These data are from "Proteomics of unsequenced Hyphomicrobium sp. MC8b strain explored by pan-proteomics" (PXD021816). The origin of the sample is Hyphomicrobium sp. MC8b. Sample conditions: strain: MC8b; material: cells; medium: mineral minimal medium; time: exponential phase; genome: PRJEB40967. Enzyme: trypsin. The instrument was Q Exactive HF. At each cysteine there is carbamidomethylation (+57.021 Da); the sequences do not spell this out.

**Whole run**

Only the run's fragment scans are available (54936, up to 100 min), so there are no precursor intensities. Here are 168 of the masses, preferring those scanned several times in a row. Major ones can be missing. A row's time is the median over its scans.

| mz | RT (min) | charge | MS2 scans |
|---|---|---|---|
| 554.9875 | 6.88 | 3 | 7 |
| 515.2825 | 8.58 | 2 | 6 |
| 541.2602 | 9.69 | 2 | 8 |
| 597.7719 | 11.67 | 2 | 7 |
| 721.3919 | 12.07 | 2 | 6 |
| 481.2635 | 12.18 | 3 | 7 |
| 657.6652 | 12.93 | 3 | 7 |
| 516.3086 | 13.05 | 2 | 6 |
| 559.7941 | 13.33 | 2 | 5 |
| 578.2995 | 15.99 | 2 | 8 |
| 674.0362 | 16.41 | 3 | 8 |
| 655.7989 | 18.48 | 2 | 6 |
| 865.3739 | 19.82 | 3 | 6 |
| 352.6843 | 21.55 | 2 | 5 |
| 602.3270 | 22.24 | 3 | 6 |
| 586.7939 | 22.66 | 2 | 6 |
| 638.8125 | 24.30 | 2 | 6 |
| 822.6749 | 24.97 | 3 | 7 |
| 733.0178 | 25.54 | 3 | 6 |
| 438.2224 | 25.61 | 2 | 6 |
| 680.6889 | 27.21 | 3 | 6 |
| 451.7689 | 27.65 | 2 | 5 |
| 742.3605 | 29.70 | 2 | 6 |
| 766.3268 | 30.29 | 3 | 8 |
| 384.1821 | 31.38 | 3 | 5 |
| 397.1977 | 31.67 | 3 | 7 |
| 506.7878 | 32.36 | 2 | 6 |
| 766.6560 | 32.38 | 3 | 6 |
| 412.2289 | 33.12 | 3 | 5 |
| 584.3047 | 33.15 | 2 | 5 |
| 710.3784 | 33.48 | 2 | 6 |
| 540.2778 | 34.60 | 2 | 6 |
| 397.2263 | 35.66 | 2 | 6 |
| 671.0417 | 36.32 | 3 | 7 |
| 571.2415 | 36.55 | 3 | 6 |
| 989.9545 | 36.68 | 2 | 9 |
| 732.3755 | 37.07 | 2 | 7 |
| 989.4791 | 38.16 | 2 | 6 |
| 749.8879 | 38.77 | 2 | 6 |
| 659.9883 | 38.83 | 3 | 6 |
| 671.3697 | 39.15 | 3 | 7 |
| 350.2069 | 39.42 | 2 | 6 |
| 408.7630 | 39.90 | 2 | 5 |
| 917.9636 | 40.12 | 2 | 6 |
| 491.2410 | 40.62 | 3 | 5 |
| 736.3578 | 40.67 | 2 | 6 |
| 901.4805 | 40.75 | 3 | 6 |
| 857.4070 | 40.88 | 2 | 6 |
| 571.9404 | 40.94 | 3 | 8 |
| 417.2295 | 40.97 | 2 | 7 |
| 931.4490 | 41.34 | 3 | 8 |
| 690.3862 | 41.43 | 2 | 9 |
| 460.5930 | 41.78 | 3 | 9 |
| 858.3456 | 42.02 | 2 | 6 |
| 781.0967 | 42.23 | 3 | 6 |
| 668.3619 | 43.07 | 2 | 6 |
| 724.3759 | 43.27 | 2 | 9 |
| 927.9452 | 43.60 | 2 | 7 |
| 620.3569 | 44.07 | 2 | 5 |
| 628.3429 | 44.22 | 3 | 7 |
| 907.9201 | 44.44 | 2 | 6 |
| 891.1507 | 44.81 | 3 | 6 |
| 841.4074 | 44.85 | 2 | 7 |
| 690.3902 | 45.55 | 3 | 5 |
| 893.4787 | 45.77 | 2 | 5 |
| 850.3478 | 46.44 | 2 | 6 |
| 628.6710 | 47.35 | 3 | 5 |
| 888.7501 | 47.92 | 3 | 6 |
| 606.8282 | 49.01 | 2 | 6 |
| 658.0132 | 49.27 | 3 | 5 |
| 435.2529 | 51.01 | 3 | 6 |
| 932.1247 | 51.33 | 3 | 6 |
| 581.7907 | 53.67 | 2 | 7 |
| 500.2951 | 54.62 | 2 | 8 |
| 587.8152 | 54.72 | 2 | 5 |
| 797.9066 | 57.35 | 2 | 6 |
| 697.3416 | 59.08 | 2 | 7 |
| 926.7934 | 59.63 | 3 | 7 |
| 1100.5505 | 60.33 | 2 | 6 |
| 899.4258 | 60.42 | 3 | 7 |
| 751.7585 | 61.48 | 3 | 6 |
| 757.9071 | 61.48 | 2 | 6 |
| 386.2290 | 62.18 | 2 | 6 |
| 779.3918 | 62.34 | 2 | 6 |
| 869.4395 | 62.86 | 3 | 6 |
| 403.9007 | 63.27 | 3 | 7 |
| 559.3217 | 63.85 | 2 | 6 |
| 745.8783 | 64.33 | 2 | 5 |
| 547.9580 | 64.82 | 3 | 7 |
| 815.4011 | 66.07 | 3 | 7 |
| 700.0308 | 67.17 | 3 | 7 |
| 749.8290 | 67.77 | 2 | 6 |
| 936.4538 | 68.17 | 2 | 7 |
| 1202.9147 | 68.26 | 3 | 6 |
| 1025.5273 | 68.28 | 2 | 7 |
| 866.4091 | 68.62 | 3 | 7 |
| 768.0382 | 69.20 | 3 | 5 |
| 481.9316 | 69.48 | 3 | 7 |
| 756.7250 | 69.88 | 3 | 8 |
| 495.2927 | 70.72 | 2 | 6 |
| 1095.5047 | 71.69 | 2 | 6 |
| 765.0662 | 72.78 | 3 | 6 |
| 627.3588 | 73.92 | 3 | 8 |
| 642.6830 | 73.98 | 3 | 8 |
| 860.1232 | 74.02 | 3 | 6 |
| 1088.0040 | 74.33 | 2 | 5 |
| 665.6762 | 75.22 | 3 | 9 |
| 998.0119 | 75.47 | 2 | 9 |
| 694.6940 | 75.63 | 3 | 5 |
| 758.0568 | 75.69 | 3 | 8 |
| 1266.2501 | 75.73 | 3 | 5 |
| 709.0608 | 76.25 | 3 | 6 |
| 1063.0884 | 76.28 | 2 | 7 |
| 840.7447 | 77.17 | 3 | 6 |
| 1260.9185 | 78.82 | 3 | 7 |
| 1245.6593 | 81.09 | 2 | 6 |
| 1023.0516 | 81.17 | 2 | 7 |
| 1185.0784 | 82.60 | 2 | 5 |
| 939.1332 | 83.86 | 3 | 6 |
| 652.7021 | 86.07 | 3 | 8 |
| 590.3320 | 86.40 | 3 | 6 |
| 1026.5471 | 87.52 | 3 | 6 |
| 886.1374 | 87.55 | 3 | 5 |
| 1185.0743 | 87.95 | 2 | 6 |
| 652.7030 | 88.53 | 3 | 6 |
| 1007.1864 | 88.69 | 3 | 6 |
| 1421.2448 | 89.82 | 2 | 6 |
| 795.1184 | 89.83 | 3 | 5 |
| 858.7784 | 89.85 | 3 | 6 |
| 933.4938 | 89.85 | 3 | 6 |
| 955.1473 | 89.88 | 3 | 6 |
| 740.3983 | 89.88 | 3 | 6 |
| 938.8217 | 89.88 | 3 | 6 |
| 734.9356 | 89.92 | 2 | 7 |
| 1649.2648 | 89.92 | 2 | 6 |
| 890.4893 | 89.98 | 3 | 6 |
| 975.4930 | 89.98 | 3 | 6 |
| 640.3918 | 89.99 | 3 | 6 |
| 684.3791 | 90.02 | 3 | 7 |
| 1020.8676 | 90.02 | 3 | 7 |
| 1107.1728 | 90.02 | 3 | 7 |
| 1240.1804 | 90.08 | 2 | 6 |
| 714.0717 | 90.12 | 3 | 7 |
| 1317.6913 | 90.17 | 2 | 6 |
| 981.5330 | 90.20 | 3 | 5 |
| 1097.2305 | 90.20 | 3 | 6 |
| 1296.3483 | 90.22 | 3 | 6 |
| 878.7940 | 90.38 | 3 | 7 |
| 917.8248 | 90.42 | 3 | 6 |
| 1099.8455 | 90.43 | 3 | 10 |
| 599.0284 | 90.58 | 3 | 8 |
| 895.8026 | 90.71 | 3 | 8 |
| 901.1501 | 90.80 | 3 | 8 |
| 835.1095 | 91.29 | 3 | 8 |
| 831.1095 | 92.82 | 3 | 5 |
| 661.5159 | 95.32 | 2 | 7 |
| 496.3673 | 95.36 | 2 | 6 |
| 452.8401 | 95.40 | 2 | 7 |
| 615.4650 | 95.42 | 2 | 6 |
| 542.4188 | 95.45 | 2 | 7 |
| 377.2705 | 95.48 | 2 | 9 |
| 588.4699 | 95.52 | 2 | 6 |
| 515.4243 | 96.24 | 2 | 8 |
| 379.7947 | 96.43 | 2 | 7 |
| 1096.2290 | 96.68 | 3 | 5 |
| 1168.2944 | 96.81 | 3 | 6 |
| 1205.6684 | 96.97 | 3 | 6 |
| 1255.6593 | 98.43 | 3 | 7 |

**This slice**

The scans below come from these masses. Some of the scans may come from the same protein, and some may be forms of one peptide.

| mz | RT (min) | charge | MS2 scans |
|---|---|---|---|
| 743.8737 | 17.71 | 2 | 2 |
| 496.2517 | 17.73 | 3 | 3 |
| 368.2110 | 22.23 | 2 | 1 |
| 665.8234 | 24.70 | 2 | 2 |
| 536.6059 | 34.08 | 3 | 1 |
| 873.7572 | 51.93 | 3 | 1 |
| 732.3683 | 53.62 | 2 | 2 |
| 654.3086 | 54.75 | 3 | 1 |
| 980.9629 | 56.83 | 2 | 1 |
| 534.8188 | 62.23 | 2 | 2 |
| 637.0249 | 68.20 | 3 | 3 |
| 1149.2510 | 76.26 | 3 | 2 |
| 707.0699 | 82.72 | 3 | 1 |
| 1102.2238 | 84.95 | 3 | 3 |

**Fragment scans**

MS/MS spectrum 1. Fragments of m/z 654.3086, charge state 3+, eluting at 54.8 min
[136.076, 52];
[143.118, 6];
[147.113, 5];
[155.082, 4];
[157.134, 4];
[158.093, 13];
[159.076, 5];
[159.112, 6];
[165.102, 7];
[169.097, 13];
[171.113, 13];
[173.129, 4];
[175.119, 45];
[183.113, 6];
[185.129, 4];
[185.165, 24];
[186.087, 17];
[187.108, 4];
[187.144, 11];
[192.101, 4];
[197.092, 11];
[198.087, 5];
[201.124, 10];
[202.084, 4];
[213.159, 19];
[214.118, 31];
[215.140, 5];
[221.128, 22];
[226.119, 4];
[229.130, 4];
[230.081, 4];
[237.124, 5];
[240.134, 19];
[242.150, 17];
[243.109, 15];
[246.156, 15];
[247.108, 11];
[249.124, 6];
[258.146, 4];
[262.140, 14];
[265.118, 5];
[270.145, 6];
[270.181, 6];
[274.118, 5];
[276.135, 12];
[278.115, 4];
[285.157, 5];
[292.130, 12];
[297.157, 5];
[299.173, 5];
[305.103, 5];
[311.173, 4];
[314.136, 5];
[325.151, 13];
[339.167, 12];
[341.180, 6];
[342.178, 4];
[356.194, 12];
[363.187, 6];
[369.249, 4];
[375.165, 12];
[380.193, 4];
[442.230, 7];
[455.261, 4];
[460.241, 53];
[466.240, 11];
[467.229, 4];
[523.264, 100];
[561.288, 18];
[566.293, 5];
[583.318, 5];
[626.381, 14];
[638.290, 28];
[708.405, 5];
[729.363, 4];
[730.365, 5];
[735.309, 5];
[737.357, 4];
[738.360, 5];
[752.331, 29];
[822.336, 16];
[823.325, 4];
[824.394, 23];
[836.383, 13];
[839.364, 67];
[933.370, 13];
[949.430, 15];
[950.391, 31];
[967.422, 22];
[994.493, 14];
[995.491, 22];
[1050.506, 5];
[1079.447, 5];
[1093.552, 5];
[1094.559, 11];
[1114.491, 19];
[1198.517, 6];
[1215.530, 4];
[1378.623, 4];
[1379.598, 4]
Proposed peptide: VNAGLQYTFQSNDGGYAR (confidence 99%)
Protein: LPS-assembly protein LptD (lptD, A0A1I7NWD7, Hyphomicrobium facile)
Identified fragments: Imm-Y 136.076 | int. GL-28 143.118 | y(1)-17 158.093 | int. GL 171.113 | y(1) 175.119 | int. NA 186.087 | b(2)-17 197.092 | int. SN 202.084 | b(2) 214.118 | int. TF-28 221.128 | y(2)-17 229.130 | int. YT-28 237.124 | int. LQ 242.150 | int. NAG 243.109 | y(2) 246.156 | int. YT-18 247.108 | int. TF 249.124 | int. YT 265.118 | int. FQ 276.135 | int. GGY 278.115 | b(3) 285.157 | int. QY 292.130 | int. GLQ 299.173 | b(4)-17 325.151 | b(4) 342.178 | int. NAGL 356.194 | b(5) 455.261 | y(4) 466.240 | y(5) 523.264 | b(6)-17 566.293 | b(6) 583.318 | y(6) 638.290 | b(7)-17 729.363 | y(7)-17 735.309 | y(7) 752.331 | y(8)-17 822.336 | y(8) 839.364 | y(9)-17 950.391 | y(9) 967.422 | b(9) 994.493 | y(10) 1114.491 | y(11)-17 1198.517 | y(11) 1215.530

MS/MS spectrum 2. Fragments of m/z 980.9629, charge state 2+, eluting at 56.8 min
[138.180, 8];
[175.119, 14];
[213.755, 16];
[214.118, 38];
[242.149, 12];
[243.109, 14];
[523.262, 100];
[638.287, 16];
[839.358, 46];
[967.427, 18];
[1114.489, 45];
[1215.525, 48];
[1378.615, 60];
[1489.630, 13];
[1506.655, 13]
The same neutral mass as scan 1, in a different charge state, but 2 min later. Recurring here: that scan's b(2), y(1), y(5), y(6), y(8), y(9), y(10) and y(11).
Proposed peptide: VNAGLQYTFQSNDGGYAR (confidence 99%)
Protein: LPS-assembly protein LptD (lptD, A0A1I7NWD7, Hyphomicrobium facile)
Identified fragments: y(1) 175.119 | b(2) 214.118 | int. LQ 242.149 | int. NAG 243.109 | y(5) 523.262 | y(6) 638.287 | y(8) 839.358 | y(9) 967.427 | y(10) 1114.489 | y(11) 1215.525 | y(13)-17 1489.630 | y(13) 1506.655

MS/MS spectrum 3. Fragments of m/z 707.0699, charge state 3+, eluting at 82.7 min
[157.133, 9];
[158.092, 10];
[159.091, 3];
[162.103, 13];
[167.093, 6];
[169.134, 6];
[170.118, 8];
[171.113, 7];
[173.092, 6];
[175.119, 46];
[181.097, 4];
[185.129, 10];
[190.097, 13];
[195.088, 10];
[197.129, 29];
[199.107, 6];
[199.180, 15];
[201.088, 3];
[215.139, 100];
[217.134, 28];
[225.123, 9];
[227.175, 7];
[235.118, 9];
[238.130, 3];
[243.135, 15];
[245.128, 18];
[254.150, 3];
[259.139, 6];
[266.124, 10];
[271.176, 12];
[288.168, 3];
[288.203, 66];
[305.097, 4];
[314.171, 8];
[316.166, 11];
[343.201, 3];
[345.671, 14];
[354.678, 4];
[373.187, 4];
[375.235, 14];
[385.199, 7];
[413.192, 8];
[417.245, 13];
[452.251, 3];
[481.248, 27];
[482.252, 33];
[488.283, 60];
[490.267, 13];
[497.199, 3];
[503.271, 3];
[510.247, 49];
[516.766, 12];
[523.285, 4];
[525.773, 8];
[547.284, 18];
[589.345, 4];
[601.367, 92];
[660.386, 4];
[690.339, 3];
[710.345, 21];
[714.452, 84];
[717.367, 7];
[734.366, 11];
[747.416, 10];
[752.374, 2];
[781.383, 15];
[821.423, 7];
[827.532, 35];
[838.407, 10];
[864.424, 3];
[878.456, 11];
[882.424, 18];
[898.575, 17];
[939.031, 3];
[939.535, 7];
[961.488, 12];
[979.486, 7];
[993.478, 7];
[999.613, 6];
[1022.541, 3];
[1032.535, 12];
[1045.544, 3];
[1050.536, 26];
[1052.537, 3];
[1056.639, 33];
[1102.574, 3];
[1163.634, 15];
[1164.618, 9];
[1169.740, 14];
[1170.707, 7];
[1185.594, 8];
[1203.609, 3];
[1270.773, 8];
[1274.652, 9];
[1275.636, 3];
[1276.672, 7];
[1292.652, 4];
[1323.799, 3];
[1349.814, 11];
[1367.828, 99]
Proposed peptide: no reliable match

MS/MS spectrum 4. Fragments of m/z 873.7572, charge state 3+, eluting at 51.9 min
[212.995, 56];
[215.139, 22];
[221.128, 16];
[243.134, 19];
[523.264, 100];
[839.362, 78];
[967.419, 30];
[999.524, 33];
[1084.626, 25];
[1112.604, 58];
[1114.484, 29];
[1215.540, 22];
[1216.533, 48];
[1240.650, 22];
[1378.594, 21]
Proposed peptide: IETGTRVNAGLQYTFQSNDGGYAR at M+1 (confidence 90%)
Protein: LPS-assembly protein LptD (lptD, A0A1I7NWD7, Hyphomicrobium facile)
Identified fragments: a(2) 215.139 | b(2) 243.134 | y(5) 523.264 | y(8) 839.362 | y(9) 967.419 | b(10) 999.524 | b(11) 1112.604 | y(10) 1114.484 | y(11) 1215.540 | y(11) iso1 1216.533 | b(12) 1240.650 | y(12) 1378.594

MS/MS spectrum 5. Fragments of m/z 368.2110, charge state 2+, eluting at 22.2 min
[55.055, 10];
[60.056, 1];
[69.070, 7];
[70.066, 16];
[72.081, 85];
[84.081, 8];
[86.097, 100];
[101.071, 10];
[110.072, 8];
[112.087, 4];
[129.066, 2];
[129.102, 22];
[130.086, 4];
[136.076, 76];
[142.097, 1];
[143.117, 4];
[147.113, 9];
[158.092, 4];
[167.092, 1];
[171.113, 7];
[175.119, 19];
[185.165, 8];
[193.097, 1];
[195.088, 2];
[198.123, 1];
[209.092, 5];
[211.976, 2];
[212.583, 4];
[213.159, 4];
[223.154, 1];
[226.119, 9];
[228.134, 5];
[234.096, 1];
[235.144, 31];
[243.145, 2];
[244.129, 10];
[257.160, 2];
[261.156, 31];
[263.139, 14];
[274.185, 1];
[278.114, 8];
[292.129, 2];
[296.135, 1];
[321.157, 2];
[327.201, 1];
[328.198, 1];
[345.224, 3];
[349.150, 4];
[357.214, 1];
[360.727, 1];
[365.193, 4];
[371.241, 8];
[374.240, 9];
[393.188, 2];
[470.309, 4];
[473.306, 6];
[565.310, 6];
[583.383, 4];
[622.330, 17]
Proposed peptide: IGGYAVR (confidence 85%); other (confidence 15%)
Protein: Trans-2,3-dihydro-3-hydroxyanthranilate isomerase (SAMN04488557_1233, A0A1I7N3Y7, Hyphomicrobium facile)
Identified fragments: Imm-V 72.081 | Imm-L/I 86.097 | Imm-R-17 112.087 | Imm-Y 136.076 | a(2) 143.117 | y(1)-17 158.092 | b(2) 171.113 | y(1) 175.119 | b(3) 228.134 | y(2)-17 257.160 | y(2) 274.185 | int. GGY 278.114 | int. GYA 292.129 | y(3)-17 328.198 | y(3) 345.224 | int. GGYA 349.150 | y(5) 565.310 | y(6) 622.330

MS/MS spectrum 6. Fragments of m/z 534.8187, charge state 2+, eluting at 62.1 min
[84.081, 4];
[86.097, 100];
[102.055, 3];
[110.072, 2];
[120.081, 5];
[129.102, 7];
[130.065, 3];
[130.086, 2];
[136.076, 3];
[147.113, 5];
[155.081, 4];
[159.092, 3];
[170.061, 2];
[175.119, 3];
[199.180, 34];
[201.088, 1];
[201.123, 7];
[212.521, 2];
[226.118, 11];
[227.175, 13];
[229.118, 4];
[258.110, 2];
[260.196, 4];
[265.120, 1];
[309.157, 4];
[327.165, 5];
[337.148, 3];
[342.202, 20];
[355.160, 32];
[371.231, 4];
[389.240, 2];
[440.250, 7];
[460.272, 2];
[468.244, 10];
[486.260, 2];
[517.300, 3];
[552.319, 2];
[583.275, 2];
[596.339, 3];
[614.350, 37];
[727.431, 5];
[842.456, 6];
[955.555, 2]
Proposed peptide: no peptide assigned

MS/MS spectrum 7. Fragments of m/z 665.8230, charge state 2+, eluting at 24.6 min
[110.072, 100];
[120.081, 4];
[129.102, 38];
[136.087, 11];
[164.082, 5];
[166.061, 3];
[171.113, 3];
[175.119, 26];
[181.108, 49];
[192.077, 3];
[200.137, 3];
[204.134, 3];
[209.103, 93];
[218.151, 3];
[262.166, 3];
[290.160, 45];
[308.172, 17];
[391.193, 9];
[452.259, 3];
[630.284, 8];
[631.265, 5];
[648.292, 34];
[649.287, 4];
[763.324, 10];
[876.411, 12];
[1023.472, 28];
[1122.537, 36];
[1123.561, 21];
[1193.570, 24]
Proposed peptide: HAVFIDQETDR (confidence 99%)
Identified fragments: Imm-H 110.072 | Imm-F 120.081 | int. AV 171.113 | y(1) 175.119 | a(2) 181.108 | b(2) 209.103 | b(3)-18 290.160 | b(3) 308.172 | y(3) 391.193 | y(5)-18 630.284 | y(5)-17 631.265 | y(5) 648.292 | y(6) 763.324 | y(7) 876.411 | y(8) 1023.472 | y(9) 1122.537 | y(10) 1193.570

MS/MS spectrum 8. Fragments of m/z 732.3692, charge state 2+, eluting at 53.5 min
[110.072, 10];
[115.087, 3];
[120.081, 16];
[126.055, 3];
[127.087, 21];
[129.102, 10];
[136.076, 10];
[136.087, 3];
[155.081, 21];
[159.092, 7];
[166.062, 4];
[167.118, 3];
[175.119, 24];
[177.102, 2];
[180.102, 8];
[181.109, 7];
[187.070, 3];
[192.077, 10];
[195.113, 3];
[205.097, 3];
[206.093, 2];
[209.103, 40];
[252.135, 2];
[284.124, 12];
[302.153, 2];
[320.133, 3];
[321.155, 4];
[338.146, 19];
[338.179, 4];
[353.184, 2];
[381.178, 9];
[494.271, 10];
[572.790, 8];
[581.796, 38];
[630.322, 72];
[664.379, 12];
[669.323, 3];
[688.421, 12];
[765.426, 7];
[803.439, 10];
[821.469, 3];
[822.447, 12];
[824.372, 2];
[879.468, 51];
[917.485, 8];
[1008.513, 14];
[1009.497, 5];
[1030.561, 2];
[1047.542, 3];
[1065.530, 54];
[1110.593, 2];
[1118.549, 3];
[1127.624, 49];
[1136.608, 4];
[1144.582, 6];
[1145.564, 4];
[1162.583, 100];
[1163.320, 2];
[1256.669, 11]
Proposed peptide: none found

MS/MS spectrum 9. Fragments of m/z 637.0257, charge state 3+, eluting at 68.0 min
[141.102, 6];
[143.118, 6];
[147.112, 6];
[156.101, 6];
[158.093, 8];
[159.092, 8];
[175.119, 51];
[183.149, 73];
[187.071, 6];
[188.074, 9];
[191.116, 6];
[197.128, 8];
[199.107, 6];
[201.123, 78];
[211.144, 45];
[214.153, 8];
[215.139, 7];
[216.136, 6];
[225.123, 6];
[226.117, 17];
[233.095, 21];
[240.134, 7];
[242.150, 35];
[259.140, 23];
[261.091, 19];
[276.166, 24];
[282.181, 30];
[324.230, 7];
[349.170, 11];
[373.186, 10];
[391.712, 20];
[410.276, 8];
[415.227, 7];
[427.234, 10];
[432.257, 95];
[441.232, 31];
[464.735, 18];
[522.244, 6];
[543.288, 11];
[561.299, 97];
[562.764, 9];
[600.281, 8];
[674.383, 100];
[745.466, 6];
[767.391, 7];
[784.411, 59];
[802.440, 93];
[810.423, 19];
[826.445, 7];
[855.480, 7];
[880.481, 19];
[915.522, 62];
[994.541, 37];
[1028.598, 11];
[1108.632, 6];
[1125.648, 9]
Proposed peptide: none found

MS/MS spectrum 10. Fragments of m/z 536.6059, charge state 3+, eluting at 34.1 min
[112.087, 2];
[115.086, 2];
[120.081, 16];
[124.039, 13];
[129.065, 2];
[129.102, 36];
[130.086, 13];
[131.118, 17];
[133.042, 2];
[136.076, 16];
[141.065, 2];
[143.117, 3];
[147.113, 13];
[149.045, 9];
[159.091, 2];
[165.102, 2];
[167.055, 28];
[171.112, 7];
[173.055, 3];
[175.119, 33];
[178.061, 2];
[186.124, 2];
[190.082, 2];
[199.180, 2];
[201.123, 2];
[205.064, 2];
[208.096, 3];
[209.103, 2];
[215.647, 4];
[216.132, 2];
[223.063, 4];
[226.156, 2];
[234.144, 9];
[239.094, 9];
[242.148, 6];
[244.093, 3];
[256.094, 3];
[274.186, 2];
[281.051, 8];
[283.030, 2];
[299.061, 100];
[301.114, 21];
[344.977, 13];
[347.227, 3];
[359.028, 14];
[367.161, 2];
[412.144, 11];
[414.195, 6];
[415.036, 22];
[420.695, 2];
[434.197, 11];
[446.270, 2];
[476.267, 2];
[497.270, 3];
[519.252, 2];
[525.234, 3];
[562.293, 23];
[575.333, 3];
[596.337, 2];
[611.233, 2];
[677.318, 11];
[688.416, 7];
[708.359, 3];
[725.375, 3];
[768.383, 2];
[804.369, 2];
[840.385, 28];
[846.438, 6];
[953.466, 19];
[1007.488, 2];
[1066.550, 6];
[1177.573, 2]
Proposed peptide: LQGDQLIYDKSGDR (confidence 99%)
Protein: LPS-assembly protein LptD (lptD, A0A1I7NWD7, Hyphomicrobium facile)
Identified fragments: Imm-R-17 112.087 | Imm-Y 136.076 | y(1) 175.119 | b(2) 242.148 | int. QGD 301.114 | b(4) 414.195 | y(7)^2 420.695 | y(4) 434.197 | b(5)-17 525.234 | y(5) 562.293 | y(6) 677.318 | y(7) 840.385 | y(8) 953.466 | y(9) 1066.550 | y(10)-17 1177.573

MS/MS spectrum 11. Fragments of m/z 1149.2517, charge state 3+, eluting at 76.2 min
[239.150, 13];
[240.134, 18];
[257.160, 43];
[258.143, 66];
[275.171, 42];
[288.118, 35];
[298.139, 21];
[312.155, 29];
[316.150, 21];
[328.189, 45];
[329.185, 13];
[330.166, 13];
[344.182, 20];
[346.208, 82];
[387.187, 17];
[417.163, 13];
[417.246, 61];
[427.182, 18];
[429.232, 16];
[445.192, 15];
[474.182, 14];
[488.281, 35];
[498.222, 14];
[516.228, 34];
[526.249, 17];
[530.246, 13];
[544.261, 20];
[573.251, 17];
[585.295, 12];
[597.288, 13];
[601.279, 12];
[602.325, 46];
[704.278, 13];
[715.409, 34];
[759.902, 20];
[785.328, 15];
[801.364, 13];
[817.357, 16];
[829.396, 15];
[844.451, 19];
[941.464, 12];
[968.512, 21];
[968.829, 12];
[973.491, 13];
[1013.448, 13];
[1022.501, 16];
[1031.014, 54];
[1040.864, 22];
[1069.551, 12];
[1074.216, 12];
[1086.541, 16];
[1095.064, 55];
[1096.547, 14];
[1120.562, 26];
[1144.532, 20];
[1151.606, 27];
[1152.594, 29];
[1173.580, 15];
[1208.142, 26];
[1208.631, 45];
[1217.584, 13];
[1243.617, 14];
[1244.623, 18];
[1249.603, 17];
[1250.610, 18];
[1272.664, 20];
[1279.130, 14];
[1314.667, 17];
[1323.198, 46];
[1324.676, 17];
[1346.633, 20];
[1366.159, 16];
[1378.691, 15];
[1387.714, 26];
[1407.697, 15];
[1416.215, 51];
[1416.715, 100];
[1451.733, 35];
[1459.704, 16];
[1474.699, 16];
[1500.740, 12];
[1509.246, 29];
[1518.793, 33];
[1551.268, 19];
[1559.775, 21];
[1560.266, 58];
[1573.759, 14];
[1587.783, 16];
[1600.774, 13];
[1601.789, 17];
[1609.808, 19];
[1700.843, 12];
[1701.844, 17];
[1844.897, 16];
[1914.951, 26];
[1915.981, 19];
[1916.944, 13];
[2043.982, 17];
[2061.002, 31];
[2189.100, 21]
Proposed peptide: VEVTDAGETELIKGEQLDRIEFDEVNAVAQK (confidence 98%)
Identified fragments: y(2)-18 257.160 | y(2)-17 258.143 | y(2) 275.171 | int. TDA 288.118 | int. VTD-18 298.139 | int. EVT-18 312.155 | int. VTD 316.150 | b(3) 328.189 | y(3)-17 329.185 | int. EVT 330.166 | int. TEL 344.182 | y(3) 346.208 | int. VTDA 387.187 | int. GETE 417.163 | b(4) 429.232 | int. EVTD 445.192 | b(5)-18 526.249 | b(5) 544.261 | b(6)-18 597.288 | y(13)^2 759.902 | b(8) 801.364 | y(9) 973.491 | b(10)-18 1013.448 | y(18)-17^2 1022.501 | y(18)^2 1031.014 | y(19)-17^2 1086.541 | y(19)^2 1095.064 | y(10) 1120.562 | b(11) 1144.532 | y(20)^2 1151.606 | y(21)^2 1208.142 | y(11) 1249.603 | y(11) iso1 1250.610 | y(22)^2 1272.664 | y(23)-17^2 1314.667 | y(23)^2 1323.198 | y(24)-18^2 1378.691 | y(24)^2 1387.714 | y(25)-17^2 1407.697 | y(25)^2 1416.215 | y(25)^2 iso1 1416.715 | y(26)^2 1451.733 | y(27)-17^2 1500.740 | y(27)^2 1509.246 | y(13) 1518.793 | y(28)-17^2 1551.268 | y(28)^2 1559.775 | y(28)^2 iso1 1560.266 | y(18)-17 2043.982 | y(18) 2061.002 | y(19) 2189.100

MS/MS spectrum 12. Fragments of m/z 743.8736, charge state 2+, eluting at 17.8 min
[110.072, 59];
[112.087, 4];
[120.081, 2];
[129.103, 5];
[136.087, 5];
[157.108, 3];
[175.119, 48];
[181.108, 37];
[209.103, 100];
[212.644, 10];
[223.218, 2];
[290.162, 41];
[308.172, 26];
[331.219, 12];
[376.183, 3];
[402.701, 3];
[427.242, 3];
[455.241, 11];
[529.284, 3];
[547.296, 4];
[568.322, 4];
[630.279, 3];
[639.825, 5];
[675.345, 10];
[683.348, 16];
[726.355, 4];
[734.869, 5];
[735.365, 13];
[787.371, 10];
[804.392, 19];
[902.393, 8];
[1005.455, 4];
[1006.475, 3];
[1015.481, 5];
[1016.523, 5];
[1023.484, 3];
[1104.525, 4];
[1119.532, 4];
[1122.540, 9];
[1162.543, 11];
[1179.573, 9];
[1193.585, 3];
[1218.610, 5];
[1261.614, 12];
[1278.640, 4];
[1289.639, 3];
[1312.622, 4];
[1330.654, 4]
Against scan 7, the neutral mass is about 156.10 Da heavier. Shared peaks include that scan's b(2), b(3) and y(1). Shifted by that mass: that scan's y(3) to 547.296 (y(4) here), y(5) to 804.392 (y(6) here), y(8) to 1179.573 (y(9) here), y(9) to 1278.640 (y(10) here).
Proposed peptide: HAVFIDQETDRR (confidence 99%)
Identified fragments: Imm-H 110.072 | Imm-R-17 112.087 | Imm-F 120.081 | y(1)-18 157.108 | y(1) 175.119 | a(2) 181.108 | b(2) 209.103 | b(3)-18 290.162 | b(3) 308.172 | y(2) 331.219 | y(6)^2 402.701 | a(4) 427.242 | b(4) 455.241 | y(4)-18 529.284 | y(4) 547.296 | b(5) 568.322 | y(10)^2 639.825 | y(11)^2 675.345 | b(6) 683.348 | p-18^2 734.869 | p-17^2 735.365 | y(6)-17 787.371 | y(6) 804.392 | y(7)-17 902.393 | y(8)-17 1015.481 | b(9)-18 1023.484 | y(9)-17 1162.543 | y(9) 1179.573 | y(10)-17 1261.614 | y(10) 1278.640 | b(11) 1312.622

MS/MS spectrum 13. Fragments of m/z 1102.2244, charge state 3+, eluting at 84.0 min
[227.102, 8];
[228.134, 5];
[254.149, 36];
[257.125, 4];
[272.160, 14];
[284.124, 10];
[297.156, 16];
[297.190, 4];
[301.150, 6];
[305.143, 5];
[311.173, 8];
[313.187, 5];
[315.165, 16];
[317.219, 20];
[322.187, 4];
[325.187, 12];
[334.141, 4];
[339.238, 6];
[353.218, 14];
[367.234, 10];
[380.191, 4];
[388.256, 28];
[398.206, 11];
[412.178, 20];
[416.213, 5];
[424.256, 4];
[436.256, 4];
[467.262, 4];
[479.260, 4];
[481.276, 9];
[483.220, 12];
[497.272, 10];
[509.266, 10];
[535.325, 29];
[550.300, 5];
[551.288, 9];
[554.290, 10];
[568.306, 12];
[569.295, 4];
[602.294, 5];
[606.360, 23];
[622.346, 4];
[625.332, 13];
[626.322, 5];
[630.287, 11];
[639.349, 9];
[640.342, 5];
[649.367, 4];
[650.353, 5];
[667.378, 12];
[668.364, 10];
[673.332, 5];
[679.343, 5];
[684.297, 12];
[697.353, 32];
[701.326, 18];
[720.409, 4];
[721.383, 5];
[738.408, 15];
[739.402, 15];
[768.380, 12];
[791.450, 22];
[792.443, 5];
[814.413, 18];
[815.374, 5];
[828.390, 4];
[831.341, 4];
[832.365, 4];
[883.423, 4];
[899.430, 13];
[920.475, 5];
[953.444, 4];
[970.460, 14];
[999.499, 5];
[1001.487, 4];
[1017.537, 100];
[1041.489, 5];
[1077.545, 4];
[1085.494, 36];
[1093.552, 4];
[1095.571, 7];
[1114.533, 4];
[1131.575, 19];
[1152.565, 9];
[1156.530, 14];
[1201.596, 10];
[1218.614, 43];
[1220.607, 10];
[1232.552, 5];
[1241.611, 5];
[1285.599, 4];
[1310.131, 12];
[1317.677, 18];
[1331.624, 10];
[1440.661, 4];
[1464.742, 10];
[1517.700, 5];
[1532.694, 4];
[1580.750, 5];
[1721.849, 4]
Proposed peptide: not identified

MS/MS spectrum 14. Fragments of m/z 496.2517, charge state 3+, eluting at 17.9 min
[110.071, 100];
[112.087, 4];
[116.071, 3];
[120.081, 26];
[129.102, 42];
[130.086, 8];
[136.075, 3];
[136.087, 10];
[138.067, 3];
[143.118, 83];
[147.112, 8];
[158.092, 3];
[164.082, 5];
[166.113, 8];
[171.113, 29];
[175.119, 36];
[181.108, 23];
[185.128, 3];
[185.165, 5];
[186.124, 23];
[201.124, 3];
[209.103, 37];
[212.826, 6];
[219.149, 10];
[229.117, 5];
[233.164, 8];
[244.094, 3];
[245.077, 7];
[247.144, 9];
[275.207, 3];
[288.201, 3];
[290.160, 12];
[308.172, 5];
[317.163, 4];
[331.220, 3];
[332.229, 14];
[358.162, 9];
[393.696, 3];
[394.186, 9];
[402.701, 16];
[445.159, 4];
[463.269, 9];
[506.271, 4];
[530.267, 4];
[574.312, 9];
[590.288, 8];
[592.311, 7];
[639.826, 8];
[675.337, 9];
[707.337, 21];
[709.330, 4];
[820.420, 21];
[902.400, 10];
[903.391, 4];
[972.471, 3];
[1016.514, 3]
The same neutral mass as scan 12, in a different charge state and at about the same time. Recurring here: scan 12's b(2), b(3), y(1), y(2), y(6)^2, y(10)^2 and y(11)^2.
Proposed peptide: HAVFIDQETDRR (confidence 99%)
Identified fragments: Imm-H 110.071 | Imm-R-17 112.087 | Imm-F 120.081 | int. AV-28 143.118 | y(1)-17 158.092 | y(2)^2 166.113 | int. AV 171.113 | y(1) 175.119 | a(2) 181.108 | int. ID-28 201.124 | b(2) 209.103 | int. VF-28 219.149 | int. ID 229.117 | int. DQ 244.094 | int. VF 247.144 | b(3)-18 290.160 | b(3) 308.172 | y(2) 331.220 | y(6)-18^2 393.696 | y(6)-17^2 394.186 | y(6)^2 402.701 | y(4)-17 530.267 | y(9)^2 590.288 | y(10)^2 639.826 | y(11)^2 675.337 | y(7)-17 902.400

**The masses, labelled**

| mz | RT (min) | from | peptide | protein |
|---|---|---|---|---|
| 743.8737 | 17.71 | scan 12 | HAVFIDQETDRR | - |
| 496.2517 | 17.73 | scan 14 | HAVFIDQETDRR | - |
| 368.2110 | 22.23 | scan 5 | IGGYAVR | Trans-2,3-dihydro-3-hydroxyanthranilate isomerase (A0A1I7N3Y7) |
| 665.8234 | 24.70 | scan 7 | HAVFIDQETDR | - |
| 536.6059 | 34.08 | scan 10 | LQGDQLIYDKSGDR | lptD |
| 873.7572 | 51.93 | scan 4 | IETGTRVNAGLQYTFQSNDGGYAR at M+1 | lptD |
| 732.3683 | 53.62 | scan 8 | unknown | - |
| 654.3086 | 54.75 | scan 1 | VNAGLQYTFQSNDGGYAR | lptD |
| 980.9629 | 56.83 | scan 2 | VNAGLQYTFQSNDGGYAR | lptD |
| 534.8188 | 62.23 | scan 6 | unknown | - |
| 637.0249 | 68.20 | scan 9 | unknown | - |
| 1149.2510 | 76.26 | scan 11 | VEVTDAGETELIKGEQLDRIEFDEVNAVAQK | - |
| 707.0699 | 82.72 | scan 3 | unknown | - |
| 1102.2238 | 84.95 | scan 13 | unknown | - |

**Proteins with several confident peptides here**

- Scans 1, 2, 4 and 10: 3 peptides of LPS-assembly protein LptD (lptD, A0A1I7NWD7, Hyphomicrobium facile). These scans cover residues 99-112 and 615-638 of its 845 residues.